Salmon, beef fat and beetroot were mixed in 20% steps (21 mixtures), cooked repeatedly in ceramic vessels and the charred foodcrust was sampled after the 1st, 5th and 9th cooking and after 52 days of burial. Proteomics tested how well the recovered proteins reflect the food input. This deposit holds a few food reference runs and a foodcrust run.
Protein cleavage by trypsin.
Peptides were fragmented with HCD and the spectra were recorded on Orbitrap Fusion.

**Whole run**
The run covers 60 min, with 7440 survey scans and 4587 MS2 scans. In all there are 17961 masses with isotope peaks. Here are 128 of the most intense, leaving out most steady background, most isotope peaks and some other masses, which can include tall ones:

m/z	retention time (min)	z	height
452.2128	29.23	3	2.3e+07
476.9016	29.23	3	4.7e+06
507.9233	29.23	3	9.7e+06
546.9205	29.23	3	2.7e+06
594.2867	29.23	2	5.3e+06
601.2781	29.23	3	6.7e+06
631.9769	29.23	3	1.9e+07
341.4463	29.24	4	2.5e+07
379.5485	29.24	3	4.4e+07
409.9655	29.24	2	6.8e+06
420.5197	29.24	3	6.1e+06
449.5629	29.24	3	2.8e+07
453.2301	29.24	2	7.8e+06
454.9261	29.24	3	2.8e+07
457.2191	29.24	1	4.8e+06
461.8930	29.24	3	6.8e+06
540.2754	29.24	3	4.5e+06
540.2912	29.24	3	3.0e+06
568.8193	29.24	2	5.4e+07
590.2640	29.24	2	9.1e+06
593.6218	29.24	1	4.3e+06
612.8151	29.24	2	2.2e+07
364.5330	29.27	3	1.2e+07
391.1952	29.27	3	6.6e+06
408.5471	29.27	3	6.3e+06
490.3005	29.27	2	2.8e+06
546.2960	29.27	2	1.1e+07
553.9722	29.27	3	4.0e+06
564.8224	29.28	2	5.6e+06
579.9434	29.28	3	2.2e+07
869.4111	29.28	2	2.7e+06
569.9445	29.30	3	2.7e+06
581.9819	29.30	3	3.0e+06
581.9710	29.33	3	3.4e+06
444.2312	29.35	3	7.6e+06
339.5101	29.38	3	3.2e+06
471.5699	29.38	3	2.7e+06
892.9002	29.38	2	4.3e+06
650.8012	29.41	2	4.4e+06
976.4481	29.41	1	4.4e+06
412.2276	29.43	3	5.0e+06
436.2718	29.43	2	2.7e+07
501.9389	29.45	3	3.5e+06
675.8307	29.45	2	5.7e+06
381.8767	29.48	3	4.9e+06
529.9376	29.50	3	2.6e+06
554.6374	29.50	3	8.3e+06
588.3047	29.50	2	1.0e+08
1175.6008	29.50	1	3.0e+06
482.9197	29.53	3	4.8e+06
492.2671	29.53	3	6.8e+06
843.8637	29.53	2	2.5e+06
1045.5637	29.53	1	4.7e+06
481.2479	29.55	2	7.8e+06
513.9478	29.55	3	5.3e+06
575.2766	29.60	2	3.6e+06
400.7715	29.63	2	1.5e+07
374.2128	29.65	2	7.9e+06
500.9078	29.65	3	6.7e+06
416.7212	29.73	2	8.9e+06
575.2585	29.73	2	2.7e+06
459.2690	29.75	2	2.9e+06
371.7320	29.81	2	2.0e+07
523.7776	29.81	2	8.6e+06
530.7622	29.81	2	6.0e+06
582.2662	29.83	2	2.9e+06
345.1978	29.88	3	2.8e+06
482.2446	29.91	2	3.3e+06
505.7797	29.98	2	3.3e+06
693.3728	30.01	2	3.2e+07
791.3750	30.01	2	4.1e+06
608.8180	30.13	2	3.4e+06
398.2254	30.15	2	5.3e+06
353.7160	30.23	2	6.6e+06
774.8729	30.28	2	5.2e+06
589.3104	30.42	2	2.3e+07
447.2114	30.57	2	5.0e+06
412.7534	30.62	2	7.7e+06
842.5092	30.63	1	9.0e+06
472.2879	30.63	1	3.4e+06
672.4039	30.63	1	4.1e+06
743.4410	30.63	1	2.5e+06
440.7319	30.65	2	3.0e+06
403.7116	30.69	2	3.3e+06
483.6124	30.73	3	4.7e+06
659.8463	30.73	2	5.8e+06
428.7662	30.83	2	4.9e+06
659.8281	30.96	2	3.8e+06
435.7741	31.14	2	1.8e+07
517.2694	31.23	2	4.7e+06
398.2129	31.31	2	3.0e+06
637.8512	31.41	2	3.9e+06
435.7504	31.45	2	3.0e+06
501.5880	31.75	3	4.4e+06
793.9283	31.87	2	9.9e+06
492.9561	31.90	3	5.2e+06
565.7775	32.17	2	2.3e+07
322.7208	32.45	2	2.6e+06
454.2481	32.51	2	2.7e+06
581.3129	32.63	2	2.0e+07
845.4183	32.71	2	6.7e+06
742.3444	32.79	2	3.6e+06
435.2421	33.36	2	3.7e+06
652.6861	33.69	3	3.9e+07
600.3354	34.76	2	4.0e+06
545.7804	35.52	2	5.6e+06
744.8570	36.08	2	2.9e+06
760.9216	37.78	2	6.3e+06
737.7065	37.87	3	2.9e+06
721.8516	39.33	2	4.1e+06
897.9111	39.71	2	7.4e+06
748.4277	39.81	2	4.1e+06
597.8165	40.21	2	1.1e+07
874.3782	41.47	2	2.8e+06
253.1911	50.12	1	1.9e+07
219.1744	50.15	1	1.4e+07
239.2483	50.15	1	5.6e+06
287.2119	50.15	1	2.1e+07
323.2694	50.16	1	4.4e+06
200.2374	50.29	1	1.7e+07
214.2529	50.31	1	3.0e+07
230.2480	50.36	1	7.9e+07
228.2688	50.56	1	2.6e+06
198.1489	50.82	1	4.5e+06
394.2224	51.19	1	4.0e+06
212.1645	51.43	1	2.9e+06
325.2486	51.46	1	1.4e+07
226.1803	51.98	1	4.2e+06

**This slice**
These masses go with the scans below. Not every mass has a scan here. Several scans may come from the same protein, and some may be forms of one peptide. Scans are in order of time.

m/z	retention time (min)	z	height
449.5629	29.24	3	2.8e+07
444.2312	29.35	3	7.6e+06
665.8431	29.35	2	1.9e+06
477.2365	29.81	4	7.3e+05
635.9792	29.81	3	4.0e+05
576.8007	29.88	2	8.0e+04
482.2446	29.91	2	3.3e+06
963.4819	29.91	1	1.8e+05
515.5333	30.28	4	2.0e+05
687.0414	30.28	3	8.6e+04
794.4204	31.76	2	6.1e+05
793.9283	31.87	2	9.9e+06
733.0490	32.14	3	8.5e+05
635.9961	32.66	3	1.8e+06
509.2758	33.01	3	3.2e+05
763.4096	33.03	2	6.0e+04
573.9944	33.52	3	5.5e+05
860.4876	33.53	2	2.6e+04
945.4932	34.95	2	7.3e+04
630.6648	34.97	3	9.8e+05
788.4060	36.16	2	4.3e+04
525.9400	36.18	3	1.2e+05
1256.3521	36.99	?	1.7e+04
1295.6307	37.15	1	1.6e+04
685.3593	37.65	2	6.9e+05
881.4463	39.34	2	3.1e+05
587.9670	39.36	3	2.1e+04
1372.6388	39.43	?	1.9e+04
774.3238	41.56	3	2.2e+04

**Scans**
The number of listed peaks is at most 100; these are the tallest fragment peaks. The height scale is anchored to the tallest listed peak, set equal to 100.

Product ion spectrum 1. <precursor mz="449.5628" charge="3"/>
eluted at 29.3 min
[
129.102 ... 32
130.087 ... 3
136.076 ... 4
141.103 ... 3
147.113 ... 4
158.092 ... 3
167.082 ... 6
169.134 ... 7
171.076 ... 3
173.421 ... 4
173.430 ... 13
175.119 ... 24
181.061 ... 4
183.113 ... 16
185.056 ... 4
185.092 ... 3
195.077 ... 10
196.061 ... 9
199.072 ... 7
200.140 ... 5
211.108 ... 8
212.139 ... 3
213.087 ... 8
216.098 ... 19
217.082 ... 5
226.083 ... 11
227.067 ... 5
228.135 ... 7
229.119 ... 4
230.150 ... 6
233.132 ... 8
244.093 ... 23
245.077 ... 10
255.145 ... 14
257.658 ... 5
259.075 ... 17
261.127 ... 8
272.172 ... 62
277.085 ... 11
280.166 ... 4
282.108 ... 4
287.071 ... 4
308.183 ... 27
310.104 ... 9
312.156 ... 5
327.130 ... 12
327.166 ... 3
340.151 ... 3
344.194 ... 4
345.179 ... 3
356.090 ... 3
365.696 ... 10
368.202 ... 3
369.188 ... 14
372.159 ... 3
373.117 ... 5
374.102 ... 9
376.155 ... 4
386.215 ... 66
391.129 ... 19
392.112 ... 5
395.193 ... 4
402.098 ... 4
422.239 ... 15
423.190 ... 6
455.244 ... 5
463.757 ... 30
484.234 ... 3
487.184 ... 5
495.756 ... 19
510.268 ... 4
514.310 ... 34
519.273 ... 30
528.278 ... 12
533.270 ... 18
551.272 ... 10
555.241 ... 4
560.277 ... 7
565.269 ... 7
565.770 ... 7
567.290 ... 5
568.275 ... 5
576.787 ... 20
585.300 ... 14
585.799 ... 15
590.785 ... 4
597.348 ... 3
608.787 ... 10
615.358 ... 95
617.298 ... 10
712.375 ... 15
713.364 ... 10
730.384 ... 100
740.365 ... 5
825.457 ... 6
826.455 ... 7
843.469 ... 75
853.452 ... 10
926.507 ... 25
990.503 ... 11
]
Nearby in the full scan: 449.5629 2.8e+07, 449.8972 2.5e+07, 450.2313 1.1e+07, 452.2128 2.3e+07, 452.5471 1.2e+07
Annotated peaks: 175.119 = y1 +R; 272.172 = y2 +P; 386.215 = y3 +N; 514.310 = y4 +K; 257.658 = y4^2+; 615.358 = y5 +T; 308.183 = y5^2+; 730.384 = y6 +D; 365.696 = y6^2+; 843.469 = y7 +L; 422.239 = y7^2+; 990.503 = y8 +M[Oxidation]; 495.756 = y8^2+; 560.277 = y9^2+ +E; 228.135 = b2 +IN; 617.298 = b5 +EM[Oxidation]L; 158.092 = y1-17; 255.145 = y2-17; 368.202 = y3-18; 369.188 = y3-17; 597.348 = y5-18; 712.375 = y6-18; 713.364 = y6-17; 825.457 = y7-18; 926.507 = y8-64; 463.757 = y8-64^2+; 528.278 = y9-64^2+; 551.272 = y9-18^2+; 608.787 = y10-17^2+; 211.108 = b2-17; 340.151 = b3-17; 487.184 = b4-17; 200.140 = a2; 199.072 = internal DT-18; 212.139 = internal TK-18; 216.098 = internal NE-28; 217.082 = internal DT; 226.083 = internal NE-18; 229.119 = internal LD; 230.150 = internal TK; 233.132 = internal M[Oxidation]L-28; 244.093 = internal NE; 259.075 = internal EM[Oxidation]-18; 261.127 = internal M[Oxidation]L; 277.085 = internal EM[Oxidation]; 327.166 = internal DTK-18; 344.194 = internal TKN; 345.179 = internal DTK; 373.117 = internal NEM[Oxidation]-18; 376.155 = internal M[Oxidation]LD; 391.129 = internal NEM[Oxidation]
Leading candidate: INEM[Oxidation]LDTKNPR
Chance of being right: 0.99
Lower-ranked matches: none close

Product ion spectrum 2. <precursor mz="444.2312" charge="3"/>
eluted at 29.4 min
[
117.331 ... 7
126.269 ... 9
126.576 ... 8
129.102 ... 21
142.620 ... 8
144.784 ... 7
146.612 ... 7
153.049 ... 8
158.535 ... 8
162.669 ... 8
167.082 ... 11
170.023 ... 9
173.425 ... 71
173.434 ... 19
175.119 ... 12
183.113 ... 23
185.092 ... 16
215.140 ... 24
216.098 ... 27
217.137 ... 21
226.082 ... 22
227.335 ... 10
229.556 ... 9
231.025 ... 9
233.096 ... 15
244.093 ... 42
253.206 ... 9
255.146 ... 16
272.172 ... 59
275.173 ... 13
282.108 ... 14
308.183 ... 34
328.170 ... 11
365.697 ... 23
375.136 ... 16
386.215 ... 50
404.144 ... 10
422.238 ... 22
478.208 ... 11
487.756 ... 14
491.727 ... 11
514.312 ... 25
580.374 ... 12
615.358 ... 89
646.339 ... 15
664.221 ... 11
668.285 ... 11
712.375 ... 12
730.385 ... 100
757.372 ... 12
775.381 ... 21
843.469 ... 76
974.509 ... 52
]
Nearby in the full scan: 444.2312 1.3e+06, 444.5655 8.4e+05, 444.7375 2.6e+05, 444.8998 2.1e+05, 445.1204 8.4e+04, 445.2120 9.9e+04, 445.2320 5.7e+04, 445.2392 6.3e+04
Compared with scan 1, the neutral mass is about 15.99 Da lighter. Shared peaks include scan 1's y3, y4, y5, y5^2+, y6, y6^2+, y7 and y7^2+. Moved by the same mass, divided by the ion's charge: scan 1's y8 to 974.509, y8^2+ to 487.756.
Annotated peaks: 175.119 = y1 +R; 272.172 = y2 +P; 386.215 = y3 +N; 514.312 = y4 +K; 615.358 = y5 +T; 308.183 = y5^2+; 730.385 = y6 +D; 365.697 = y6^2+; 843.469 = y7 +L; 422.238 = y7^2+; 974.509 = y8 +M; 487.756 = y8^2+; 255.146 = y2-17; 712.375 = y6-18; 216.098 = internal NE-28; 226.082 = internal NE-18; 244.093 = internal NE; 375.136 = internal NEM
Leading candidate: INEMLDTKNPR
Chance of being right: 0.99
Lower-ranked matches: none close

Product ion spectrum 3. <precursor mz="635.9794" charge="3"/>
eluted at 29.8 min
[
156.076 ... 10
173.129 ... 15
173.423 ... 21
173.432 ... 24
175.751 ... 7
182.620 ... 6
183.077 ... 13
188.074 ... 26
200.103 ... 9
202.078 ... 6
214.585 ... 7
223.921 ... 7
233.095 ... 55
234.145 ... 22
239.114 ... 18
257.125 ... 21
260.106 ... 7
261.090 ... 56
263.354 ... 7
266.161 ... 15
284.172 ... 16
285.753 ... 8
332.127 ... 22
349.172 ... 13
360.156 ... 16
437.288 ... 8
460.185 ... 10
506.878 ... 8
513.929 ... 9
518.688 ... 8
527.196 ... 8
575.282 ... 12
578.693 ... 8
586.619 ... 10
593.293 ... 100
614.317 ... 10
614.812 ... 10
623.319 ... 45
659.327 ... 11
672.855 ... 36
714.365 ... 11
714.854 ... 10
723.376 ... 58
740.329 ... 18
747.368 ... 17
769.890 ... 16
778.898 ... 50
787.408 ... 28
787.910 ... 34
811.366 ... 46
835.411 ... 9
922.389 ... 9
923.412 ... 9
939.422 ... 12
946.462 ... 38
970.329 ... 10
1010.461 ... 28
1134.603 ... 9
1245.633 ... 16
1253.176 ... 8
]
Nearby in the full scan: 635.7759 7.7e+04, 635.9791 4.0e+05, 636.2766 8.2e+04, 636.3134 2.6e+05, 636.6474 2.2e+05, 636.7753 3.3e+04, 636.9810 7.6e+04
Annotated peaks: 284.172 = y2 +HK; 1245.633 = y10; 623.319 = y10^2+; 672.855 = y11^2+ +V; 723.376 = y12^2+ +T; 787.408 = y13^2+ +Q; 266.161 = y2-18; 614.317 = y10-18^2+; 614.812 = y10-17^2+; 778.898 = y13-17^2+; 787.910 = y13^2+ M+1
Leading candidate: GGSMQTVSSQFRENLHK
Chance of being right: 0.90
Lower-ranked matches: none close

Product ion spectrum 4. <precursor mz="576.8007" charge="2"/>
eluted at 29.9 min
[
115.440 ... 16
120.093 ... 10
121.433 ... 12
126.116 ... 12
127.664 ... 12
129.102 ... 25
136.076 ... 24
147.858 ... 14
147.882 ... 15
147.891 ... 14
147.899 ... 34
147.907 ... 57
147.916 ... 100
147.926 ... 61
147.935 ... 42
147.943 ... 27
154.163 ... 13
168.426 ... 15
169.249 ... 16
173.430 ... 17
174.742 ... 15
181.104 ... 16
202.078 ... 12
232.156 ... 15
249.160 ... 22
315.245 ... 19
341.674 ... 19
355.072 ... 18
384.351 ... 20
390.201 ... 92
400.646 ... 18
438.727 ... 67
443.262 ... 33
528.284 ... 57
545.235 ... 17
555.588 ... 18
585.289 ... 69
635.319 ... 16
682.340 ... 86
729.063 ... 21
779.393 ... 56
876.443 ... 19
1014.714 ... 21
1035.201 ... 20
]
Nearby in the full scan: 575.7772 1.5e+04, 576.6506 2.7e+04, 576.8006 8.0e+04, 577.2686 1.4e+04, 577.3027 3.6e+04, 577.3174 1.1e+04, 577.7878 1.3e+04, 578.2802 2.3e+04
Annotated peaks: 585.289 = y5; 682.340 = y6 +P; 341.674 = y6^2+; 779.393 = y7 +P; 390.201 = y7^2+; 876.443 = y8 +P; 438.727 = y8^2+; 129.102 = y1-18; 249.160 = a2; 136.076 = imm Y
Leading candidate: LYPPPPPEDK
Chance of being right: 0.80
Lower-ranked matches: another sequence or form, probability 0.20

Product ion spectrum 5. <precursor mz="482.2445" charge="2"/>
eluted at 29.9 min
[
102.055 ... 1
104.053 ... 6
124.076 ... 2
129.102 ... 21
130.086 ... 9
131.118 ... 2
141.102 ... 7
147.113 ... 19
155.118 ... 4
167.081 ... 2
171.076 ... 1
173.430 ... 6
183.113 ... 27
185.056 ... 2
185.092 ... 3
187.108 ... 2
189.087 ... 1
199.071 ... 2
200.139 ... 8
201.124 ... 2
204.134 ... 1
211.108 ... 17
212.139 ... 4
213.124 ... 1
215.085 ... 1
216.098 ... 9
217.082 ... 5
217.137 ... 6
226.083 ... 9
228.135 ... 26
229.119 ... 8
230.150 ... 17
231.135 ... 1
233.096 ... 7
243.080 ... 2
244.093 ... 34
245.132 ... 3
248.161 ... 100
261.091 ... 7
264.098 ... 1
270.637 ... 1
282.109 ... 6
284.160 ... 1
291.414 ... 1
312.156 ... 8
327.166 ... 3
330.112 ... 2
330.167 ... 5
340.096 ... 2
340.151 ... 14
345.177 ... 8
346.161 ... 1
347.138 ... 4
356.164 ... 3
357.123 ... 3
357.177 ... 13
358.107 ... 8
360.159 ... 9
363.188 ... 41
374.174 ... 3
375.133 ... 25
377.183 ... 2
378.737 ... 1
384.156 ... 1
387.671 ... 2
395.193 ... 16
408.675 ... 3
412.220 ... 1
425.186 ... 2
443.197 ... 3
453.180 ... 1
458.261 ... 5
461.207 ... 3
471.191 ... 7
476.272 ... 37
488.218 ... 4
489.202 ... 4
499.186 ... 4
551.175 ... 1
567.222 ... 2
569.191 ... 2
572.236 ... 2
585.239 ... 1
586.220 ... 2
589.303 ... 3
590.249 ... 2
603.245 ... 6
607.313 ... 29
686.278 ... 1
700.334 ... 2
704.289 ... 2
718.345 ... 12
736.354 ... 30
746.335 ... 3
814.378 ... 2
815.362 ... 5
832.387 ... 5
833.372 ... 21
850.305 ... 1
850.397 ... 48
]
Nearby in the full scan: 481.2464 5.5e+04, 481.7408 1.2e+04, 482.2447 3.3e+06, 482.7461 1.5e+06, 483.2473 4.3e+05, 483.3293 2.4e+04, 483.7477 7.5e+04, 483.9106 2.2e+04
Relative to scan 2, this peptide measures about 367.20 Da lighter. Moved by the same mass: that scan's y4 to 147.113 (y1 here), y5 to 248.161 (y2 here), y6 to 363.188 (y3 here), y7 to 476.272 (y4 here), y8 to 607.313 (y5 here).
Annotated peaks: 147.113 = y1 +K; 248.161 = y2 +T; 363.188 = y3 +D; 476.272 = y4 +L; 607.313 = y5 +M; 736.354 = y6 +E; 850.397 = y7 +N; 228.135 = b2 +IN; 357.177 = b3 +E; 488.218 = b4 +M; 129.102 = y1-18; 130.086 = y1-17; 230.150 = y2-18; 231.135 = y2-17; 345.177 = y3-18; 346.161 = y3-17; 458.261 = y4-18; 589.303 = y5-18; 718.345 = y6-18; 832.387 = y7-18; 833.372 = y7-17; 211.108 = b2-17; 340.151 = b3-17; 471.191 = b4-17; 200.139 = a2; 189.087 = internal DT-28; 199.071 = internal DT-18; 201.124 = internal LD-28; 216.098 = internal NE-28; 217.082 = internal DT; 217.137 = internal ML-28; 226.083 = internal NE-18; 229.119 = internal LD; 233.096 = internal EM-28; 243.080 = internal EM-18; 244.093 = internal NE; 245.132 = internal ML; 261.091 = internal EM; 312.156 = internal LDT-18; 330.167 = internal LDT; 356.164 = internal EML-18; 357.123 = internal NEM-18; 360.159 = internal MLD; 374.174 = internal EML; 375.133 = internal NEM; 461.207 = internal MLDT; 489.202 = internal EMLD; 102.055 = imm E; 104.053 = imm M
Leading candidate: INEMLDTK
Chance of being right: 0.99
Lower-ranked matches: none close

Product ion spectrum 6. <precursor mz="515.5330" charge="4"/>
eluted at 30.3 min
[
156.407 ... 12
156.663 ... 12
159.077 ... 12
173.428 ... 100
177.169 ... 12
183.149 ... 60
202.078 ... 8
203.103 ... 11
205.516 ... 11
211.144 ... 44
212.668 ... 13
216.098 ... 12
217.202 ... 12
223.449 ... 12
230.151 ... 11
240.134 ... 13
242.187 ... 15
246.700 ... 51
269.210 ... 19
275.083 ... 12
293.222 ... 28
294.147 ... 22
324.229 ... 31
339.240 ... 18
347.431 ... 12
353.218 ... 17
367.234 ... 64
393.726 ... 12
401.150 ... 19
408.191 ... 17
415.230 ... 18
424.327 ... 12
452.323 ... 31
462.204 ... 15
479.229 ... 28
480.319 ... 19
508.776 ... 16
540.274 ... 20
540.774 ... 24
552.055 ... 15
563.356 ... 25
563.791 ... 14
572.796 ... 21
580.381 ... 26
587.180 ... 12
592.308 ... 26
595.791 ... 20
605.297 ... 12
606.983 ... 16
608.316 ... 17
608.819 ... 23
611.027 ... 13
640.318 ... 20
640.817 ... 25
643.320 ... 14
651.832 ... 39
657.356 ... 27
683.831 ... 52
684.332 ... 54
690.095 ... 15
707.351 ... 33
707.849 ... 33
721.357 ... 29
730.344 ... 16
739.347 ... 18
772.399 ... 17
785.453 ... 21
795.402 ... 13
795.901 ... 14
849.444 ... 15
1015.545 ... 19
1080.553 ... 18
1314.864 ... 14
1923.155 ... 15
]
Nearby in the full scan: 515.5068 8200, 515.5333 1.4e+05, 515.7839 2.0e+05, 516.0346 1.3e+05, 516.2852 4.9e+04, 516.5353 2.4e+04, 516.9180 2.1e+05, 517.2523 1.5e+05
Annotated peaks: 294.147 = y2 +M[Oxidation]K; 408.191 = y3 +N; 479.229 = y4 +A; 592.308 = y5 +L; 721.357 = y6 +E; 849.444 = y7 +K; 540.274 = y9^2+ +TE; 640.318 = y11^2+ +AE; 683.831 = y12^2+ +S; 242.187 = b2 +IK; 339.240 = b3 +P; 452.323 = b4 +L; 230.151 = y2-64; 415.230 = y4-64; 462.204 = y4-17; 657.356 = y6-64; 785.453 = y7-64; 1015.545 = y9-64; 595.791 = y10-18^2+; 608.316 = y11-64^2+; 651.832 = y12-64^2+; 739.347 = y13-17^2+; 795.402 = y14-18^2+; 424.327 = a4; 324.229 = internal PLL; 540.774 = y9^2+ M+1; 608.819 = y11-64^2+ M+1; 640.817 = y11^2+ M+1; 684.332 = y12^2+ M+1; 795.901 = y14-18^2+ M+1
Leading candidate: IKPLLQSAETEKELANM[Oxidation]K
Chance of being right: 0.95
Lower-ranked matches: none close

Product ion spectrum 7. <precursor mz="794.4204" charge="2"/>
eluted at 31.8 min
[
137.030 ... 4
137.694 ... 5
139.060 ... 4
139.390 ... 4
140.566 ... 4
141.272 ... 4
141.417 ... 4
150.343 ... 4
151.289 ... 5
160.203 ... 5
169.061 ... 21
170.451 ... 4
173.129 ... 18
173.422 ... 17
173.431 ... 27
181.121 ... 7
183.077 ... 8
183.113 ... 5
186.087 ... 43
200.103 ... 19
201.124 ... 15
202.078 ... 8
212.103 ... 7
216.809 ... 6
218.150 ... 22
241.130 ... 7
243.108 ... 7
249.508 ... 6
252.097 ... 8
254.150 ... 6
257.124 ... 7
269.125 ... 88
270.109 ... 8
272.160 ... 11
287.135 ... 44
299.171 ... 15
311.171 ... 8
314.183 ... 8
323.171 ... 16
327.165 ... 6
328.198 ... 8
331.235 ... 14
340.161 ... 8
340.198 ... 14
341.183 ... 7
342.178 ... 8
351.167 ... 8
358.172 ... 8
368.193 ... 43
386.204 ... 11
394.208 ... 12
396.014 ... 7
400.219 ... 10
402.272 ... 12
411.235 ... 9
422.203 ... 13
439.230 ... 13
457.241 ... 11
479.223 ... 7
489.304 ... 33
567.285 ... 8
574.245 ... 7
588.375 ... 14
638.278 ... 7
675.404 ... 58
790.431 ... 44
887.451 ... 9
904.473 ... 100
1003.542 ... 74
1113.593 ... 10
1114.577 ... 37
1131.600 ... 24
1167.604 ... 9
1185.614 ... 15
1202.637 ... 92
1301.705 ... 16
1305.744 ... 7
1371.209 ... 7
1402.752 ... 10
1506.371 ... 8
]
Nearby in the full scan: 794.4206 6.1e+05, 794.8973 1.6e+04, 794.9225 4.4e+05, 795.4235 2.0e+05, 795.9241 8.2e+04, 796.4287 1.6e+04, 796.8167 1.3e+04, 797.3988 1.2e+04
Annotated peaks: 218.150 = y2 +AK; 331.235 = y3 +L; 402.272 = y4 +A; 489.304 = y5 +S; 588.375 = y6 +V; 675.404 = y7 +S; 790.431 = y8 +N[Deamidated]; 904.473 = y9 +N; 1003.542 = y10 +V; 1131.600 = y11 +Q; 1202.637 = y12 +A; 1301.705 = y13 +V; 1402.752 = y14 +T; 186.087 = b2 +GQ; 287.135 = b3 +T; 386.204 = b4 +V; 457.241 = b5 +A; 201.124 = y2-17; 887.451 = y9-17; 1113.593 = y11-18; 1114.577 = y11-17; 1185.614 = y12-17; 169.061 = b2-17; 269.125 = b3-18; 270.109 = b3-17; 368.193 = b4-18; 439.230 = b5-18; 567.285 = b6-18; 200.103 = internal AQ; 254.150 = internal TVA-18; 272.160 = internal TVA; 299.171 = internal VAQ; 342.178 = internal QVN; 400.219 = internal QTVA
Leading candidate: GQTVAQVNN[Deamidated]SVSALAK
Chance of being right: 0.98
Lower-ranked matches: none close

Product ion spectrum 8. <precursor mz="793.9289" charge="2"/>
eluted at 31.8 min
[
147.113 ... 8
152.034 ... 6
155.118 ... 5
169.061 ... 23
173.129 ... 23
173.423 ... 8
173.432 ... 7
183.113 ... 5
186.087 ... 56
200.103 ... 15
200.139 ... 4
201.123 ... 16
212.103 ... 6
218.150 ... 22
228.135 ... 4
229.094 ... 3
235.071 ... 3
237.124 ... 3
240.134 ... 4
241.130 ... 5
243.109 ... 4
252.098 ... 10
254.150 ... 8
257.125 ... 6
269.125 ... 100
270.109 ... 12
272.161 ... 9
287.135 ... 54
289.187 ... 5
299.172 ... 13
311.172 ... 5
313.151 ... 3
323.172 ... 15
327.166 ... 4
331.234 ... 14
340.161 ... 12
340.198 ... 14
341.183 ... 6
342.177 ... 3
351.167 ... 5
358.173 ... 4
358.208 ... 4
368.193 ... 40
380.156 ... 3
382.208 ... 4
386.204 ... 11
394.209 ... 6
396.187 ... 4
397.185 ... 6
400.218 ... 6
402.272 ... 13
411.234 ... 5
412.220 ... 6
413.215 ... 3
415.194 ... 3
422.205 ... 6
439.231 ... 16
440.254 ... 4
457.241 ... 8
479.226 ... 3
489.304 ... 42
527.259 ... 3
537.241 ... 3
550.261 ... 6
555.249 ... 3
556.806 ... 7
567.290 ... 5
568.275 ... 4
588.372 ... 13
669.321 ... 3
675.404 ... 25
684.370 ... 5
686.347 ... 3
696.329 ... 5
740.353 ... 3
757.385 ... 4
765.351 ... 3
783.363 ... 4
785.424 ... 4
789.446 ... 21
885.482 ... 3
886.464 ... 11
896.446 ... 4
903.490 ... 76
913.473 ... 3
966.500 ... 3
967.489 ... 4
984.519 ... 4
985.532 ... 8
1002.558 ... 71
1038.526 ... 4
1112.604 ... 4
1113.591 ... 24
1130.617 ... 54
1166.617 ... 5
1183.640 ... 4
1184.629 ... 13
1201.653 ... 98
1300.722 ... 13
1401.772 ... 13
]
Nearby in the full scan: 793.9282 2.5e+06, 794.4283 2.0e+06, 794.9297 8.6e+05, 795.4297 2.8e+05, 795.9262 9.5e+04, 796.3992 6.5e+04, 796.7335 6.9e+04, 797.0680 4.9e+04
Compared with scan 7, this peptide measures about 0.98 Da lighter. Recurring here: that scan's b4, b5, y2, y3, y4, y5, y6 and y7. Shifted by that mass: scan 7's y8 to 789.446, y9 to 903.490, y10 to 1002.558, y11 to 1130.617, y12 to 1201.653.
Annotated peaks: 147.113 = y1 +K; 218.150 = y2 +A; 331.234 = y3 +L; 402.272 = y4 +A; 489.304 = y5 +S; 588.372 = y6 +V; 675.404 = y7 +S; 789.446 = y8 +N; 903.490 = y9 +N; 1002.558 = y10 +V; 1130.617 = y11 +Q; 1201.653 = y12 +A; 1300.722 = y13 +V; 1401.772 = y14 +T; 186.087 = b2 +GQ; 287.135 = b3 +T; 386.204 = b4 +V; 457.241 = b5 +A; 684.370 = b7 +QV; 200.139 = y2-18; 201.123 = y2-17; 885.482 = y9-18; 886.464 = y9-17; 985.532 = y10-17; 1112.604 = y11-18; 1113.591 = y11-17; 556.806 = y11-18^2+; 1183.640 = y12-18; 1184.629 = y12-17; 169.061 = b2-17; 269.125 = b3-18; 270.109 = b3-17; 368.193 = b4-18; 439.231 = b5-18; 567.290 = b6-18; 568.275 = b6-17; 358.208 = a4; 200.103 = internal AQ; 228.135 = internal QV; 229.094 = internal NN; 254.150 = internal TVA-18; 272.161 = internal TVA; 299.172 = internal VAQ; 342.177 = internal QVN; 400.218 = internal QTVA; 413.215 = internal AQVN; 415.194 = internal VNNS
Leading candidate: GQTVAQVNNSVSALAK
Chance of being right: 0.99
Lower-ranked matches: none close

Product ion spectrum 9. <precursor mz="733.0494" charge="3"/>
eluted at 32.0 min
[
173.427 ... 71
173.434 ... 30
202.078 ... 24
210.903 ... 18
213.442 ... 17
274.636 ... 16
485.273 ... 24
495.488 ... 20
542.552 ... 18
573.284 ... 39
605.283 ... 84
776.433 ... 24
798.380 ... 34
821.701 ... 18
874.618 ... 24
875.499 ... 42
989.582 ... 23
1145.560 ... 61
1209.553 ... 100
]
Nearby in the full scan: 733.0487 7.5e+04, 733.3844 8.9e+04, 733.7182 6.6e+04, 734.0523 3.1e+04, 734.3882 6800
Annotated peaks: 798.380 = y6; 1209.553 = y10; 605.283 = y10^2+; 776.433 = b7; 875.499 = b8 +V; 1145.560 = y10-64; 573.284 = y10-64^2+
Leading candidate: YKVLNASVIPEGQFM[Oxidation]DNKK
Chance of being right: 0.60
Lower-ranked matches: another sequence or form, probability 0.40

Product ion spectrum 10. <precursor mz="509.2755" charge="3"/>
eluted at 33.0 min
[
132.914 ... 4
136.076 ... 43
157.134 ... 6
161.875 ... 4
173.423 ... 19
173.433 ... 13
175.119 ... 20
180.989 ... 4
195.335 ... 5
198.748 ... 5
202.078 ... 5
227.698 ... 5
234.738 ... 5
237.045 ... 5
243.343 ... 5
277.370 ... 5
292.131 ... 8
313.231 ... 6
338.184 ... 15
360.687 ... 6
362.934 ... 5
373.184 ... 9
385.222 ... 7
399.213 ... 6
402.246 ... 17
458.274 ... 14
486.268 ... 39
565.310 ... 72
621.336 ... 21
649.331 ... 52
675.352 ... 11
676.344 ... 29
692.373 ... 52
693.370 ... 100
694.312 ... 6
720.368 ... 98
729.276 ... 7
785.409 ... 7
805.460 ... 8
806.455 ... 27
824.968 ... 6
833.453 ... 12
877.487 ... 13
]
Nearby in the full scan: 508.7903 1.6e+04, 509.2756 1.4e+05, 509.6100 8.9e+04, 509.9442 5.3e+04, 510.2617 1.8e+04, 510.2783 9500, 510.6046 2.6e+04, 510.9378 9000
Annotated peaks: 175.119 = y1 +R; 402.246 = y3 +NI; 565.310 = y4 +Y; 693.370 = y5 +Q; 806.455 = y6 +I; 877.487 = y7 +A; 373.184 = b3 +RES; 486.268 = b4 +I; 649.331 = b5 +Y; 720.368 = b6 +A; 360.687 = b6^2+; 833.453 = b7 +I; 385.222 = y3-17; 458.274 = a4; 621.336 = a5; 692.373 = a6; 805.460 = a7; 292.131 = internal QY; 136.076 = imm Y
Leading candidate: RESIYAIQYNIR
Chance of being right: 0.99
Lower-ranked matches: none close

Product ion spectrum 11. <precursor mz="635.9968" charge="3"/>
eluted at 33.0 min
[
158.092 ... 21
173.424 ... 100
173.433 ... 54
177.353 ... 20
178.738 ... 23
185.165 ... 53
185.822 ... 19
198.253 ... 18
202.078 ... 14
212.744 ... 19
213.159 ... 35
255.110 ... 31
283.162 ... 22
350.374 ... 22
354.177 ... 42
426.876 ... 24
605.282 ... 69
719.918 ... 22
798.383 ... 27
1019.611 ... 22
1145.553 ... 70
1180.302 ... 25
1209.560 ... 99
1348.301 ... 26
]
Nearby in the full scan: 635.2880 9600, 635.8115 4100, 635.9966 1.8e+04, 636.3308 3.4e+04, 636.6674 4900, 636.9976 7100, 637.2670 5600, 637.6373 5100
Annotated peaks: 798.383 = y6; 1209.560 = y10; 605.282 = y10^2+; 213.159 = b2 +VL; 1145.553 = y10-64; 185.165 = a2
Leading candidate: VLNASVIPEGQFM[Oxidation]DNKK
Chance of being right: 0.60
Lower-ranked matches: another sequence or form, probability 0.40

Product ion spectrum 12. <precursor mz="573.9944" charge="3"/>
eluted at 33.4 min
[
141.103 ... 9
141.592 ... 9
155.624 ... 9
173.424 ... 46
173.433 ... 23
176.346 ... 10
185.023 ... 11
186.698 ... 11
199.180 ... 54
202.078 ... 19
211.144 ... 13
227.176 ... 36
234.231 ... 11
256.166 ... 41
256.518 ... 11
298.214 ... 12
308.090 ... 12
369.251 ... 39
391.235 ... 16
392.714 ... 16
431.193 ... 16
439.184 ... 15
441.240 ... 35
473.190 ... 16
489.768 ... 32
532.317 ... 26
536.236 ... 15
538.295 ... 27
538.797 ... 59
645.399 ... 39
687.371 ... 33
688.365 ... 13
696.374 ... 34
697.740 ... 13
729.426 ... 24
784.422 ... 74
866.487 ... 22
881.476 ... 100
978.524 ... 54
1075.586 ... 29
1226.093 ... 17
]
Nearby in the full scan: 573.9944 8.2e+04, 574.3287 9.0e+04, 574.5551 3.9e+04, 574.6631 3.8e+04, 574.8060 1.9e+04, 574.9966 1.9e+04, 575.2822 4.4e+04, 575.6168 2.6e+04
Annotated peaks: 687.371 = y6; 784.422 = y7 +P; 392.714 = y7^2+; 881.476 = y8 +P; 441.240 = y8^2+; 978.524 = y9 +P; 489.768 = y9^2+; 1075.586 = y10 +P; 538.295 = y10^2+; 227.176 = b2 +IL; 298.214 = b3 +A; 369.251 = b4 +A; 645.399 = b6 +LY; 199.180 = a2; 256.166 = internal LAA; 439.184 = internal PPED; 536.236 = internal PPPED
Leading candidate: ILAALYPPPPPEDKAK
Chance of being right: 0.99
Lower-ranked matches: none close

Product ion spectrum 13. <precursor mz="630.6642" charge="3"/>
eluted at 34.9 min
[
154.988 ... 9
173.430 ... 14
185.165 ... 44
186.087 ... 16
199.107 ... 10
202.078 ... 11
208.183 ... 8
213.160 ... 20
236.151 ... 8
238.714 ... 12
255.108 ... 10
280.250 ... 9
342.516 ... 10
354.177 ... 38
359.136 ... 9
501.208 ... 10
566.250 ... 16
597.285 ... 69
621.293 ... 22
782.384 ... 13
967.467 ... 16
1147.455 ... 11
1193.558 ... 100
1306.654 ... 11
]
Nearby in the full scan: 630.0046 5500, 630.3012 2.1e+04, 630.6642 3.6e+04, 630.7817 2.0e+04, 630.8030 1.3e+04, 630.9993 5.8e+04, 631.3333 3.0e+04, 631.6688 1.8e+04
Annotated peaks: 782.384 = y6; 967.467 = y8 +GQ; 1193.558 = y10 +PE; 597.285 = y10^2+; 1306.654 = y11 +I; 213.160 = b2 +VL; 185.165 = a2; 186.087 = internal NA
Leading candidate: VLNASVIPEGQFMDNKK
Chance of being right: 0.90
Lower-ranked matches: none close

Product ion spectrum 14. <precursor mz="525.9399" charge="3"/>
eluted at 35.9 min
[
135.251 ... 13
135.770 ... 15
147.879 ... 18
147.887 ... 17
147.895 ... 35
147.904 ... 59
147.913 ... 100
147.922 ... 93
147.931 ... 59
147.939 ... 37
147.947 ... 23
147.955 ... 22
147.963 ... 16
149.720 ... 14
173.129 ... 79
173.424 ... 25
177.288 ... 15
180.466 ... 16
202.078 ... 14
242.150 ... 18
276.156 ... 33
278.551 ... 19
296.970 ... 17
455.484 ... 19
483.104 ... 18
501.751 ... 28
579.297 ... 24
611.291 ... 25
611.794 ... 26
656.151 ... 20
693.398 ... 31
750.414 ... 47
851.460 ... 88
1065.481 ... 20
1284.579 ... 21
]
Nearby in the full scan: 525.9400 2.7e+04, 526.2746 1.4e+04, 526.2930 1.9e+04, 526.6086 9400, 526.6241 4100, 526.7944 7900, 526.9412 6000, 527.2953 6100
Annotated peaks: 276.156 = y2 +EK; 1065.481 = y8; 611.291 = y10^2+ +GV; 242.150 = b3 +AGL; 579.297 = y10-64^2+; 611.794 = y10^2+ M+1
Leading candidate: AGLLGVLEEM[Oxidation]RDEK
Chance of being right: 0.90
Lower-ranked matches: none close

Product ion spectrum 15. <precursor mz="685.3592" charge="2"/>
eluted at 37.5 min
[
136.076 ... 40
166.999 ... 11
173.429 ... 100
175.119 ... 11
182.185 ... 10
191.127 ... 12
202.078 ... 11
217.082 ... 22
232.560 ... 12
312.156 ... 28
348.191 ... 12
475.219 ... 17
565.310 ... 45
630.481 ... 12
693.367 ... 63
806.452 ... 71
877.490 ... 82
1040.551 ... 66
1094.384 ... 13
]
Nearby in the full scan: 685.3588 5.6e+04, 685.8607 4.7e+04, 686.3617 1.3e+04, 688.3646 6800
Compared with scan 10, the neutral mass is about 156.10 Da lighter. Recurring here: that scan's y1, y4, y5, y6 and y7. Shifted by that mass: scan 10's b3 to 217.082 (b2 here).
Annotated peaks: 175.119 = y1 +R; 565.310 = y4 +YNI; 693.367 = y5 +Q; 806.452 = y6 +I; 877.490 = y7 +A; 1040.551 = y8 +Y; 217.082 = b2 +ES; 312.156 = b3-18; 475.219 = b4-18; 348.191 = internal IYA; 136.076 = imm Y
Leading candidate: ESIYAIQYNIR
Chance of being right: 0.99
Lower-ranked matches: none close

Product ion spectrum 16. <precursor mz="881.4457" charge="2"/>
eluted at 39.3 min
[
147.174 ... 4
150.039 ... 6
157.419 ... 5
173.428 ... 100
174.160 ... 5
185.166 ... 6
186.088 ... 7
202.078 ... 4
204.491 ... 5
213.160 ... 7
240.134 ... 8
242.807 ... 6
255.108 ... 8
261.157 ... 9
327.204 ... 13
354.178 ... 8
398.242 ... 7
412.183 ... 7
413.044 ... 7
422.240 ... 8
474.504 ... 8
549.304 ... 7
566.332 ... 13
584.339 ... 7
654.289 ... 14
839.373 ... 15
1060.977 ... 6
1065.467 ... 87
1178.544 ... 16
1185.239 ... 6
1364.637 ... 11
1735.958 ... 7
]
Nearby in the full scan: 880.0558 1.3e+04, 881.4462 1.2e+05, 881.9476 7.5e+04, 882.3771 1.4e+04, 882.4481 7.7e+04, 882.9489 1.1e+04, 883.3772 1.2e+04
Compared with scan 13, the neutral mass is about 128.09 Da lighter. The peaks in common include scan 13's b2. Shifted by that mass: that scan's y6 to 654.289 (y5 here), y8 to 839.373 (y7 here), y10 to 1065.467 (y9 here), y11 to 1178.544 (y10 here).
Annotated peaks: 261.157 = y2 +NK; 654.289 = y5 +FMD; 839.373 = y7 +GQ; 1065.467 = y9 +PE; 1178.544 = y10 +I; 1364.637 = y12 +SV; 213.160 = b2 +VL; 327.204 = b3 +N; 398.242 = b4 +A; 584.339 = b6 +SV; 566.332 = b6-18; 185.166 = a2; 186.088 = internal NA; 412.183 = internal PEGQ
Leading candidate: VLNASVIPEGQFMDNK
Chance of being right: 0.99
Lower-ranked matches: none close

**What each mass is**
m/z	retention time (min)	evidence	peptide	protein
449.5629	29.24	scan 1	INEM[Oxidation]LDTKNPR	Myosin heavy chain, fast skeletal muscle (A0ABM3CJA1)
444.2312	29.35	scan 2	INEMLDTKNPR	Myosin heavy chain, fast skeletal muscle (A0ABM3CJA1)
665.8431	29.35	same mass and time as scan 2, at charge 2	INEMLDTKNPR	Myosin heavy chain, fast skeletal muscle (A0ABM3CJA1)
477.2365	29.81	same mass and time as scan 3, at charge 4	GGSMQTVSSQFRENLHK	Myosin heavy chain, fast skeletal muscle (A0ABM3CJA1)
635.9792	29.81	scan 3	GGSMQTVSSQFRENLHK	Myosin heavy chain, fast skeletal muscle (A0ABM3CJA1)
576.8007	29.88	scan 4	LYPPPPPEDK (uncertain)	Myosin heavy chain, fast skeletal muscle (A0ABM3CJA1), if the peptide is right
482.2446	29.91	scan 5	INEMLDTK	Myosin heavy chain, fast skeletal muscle (A0ABM3CJA1)
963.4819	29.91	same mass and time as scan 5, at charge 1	INEMLDTK	Myosin heavy chain, fast skeletal muscle (A0ABM3CJA1)
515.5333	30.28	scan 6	IKPLLQSAETEKELANM[Oxidation]K	Myosin heavy chain, fast skeletal muscle (A0ABM3CJA1)
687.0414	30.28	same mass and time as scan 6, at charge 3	IKPLLQSAETEKELANM[Oxidation]K	Myosin heavy chain, fast skeletal muscle (A0ABM3CJA1)
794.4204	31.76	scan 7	GQTVAQVNN[Deamidated]SVSALAK	Myosin heavy chain, fast skeletal muscle (A0ABM3CJA1)
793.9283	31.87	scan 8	GQTVAQVNNSVSALAK	Myosin heavy chain, fast skeletal muscle (A0ABM3CJA1)
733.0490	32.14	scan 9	YKVLNASVIPEGQFM[Oxidation]DNKK (uncertain)	Myosin heavy chain, fast skeletal muscle (A0ABM3CJA1), if the peptide is right
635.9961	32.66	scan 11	VLNASVIPEGQFM[Oxidation]DNKK (uncertain)	Myosin heavy chain, fast skeletal muscle (A0ABM3CJA1), if the peptide is right
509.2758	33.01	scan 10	RESIYAIQYNIR	Myosin heavy chain, fast skeletal muscle (A0ABM3CJA1)
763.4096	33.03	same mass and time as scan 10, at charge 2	RESIYAIQYNIR	Myosin heavy chain, fast skeletal muscle (A0ABM3CJA1)
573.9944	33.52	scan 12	ILAALYPPPPPEDKAK	Myosin heavy chain, fast skeletal muscle (A0ABM3CJA1)
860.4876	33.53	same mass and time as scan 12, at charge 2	ILAALYPPPPPEDKAK	Myosin heavy chain, fast skeletal muscle (A0ABM3CJA1)
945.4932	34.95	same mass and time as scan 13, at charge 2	VLNASVIPEGQFMDNKK	Myosin heavy chain, fast skeletal muscle (A0ABM3CJA1)
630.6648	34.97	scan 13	VLNASVIPEGQFMDNKK	Myosin heavy chain, fast skeletal muscle (A0ABM3CJA1)
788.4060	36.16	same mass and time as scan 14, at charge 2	AGLLGVLEEM[Oxidation]RDEK	Myosin heavy chain, fast skeletal muscle (A0ABM3CJA1)
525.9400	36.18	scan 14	AGLLGVLEEM[Oxidation]RDEK	Myosin heavy chain, fast skeletal muscle (A0ABM3CJA1)
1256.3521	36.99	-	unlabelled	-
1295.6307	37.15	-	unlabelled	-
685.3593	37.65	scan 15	ESIYAIQYNIR	Myosin heavy chain, fast skeletal muscle (A0ABM3CJA1)
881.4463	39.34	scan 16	VLNASVIPEGQFMDNK	Myosin heavy chain, fast skeletal muscle (A0ABM3CJA1)
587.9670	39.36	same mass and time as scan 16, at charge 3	VLNASVIPEGQFMDNK	Myosin heavy chain, fast skeletal muscle (A0ABM3CJA1)
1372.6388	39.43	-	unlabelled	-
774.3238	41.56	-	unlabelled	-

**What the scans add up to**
- Scans 1, 2, 3, 5, 6, 7, 8, 10, 12, 13, 14, 15 and 16: 11 peptides of Myosin heavy chain, fast skeletal muscle (LOC106591213, A0ABM3CJA1, Salmo salar). These scans cover residues 419-434, 448-458, 621-636, 643-659, 726-742, 769-782, 810-821 and 838-855 of its 1937 residues. Scans 4, 9 and 11 may belong here too.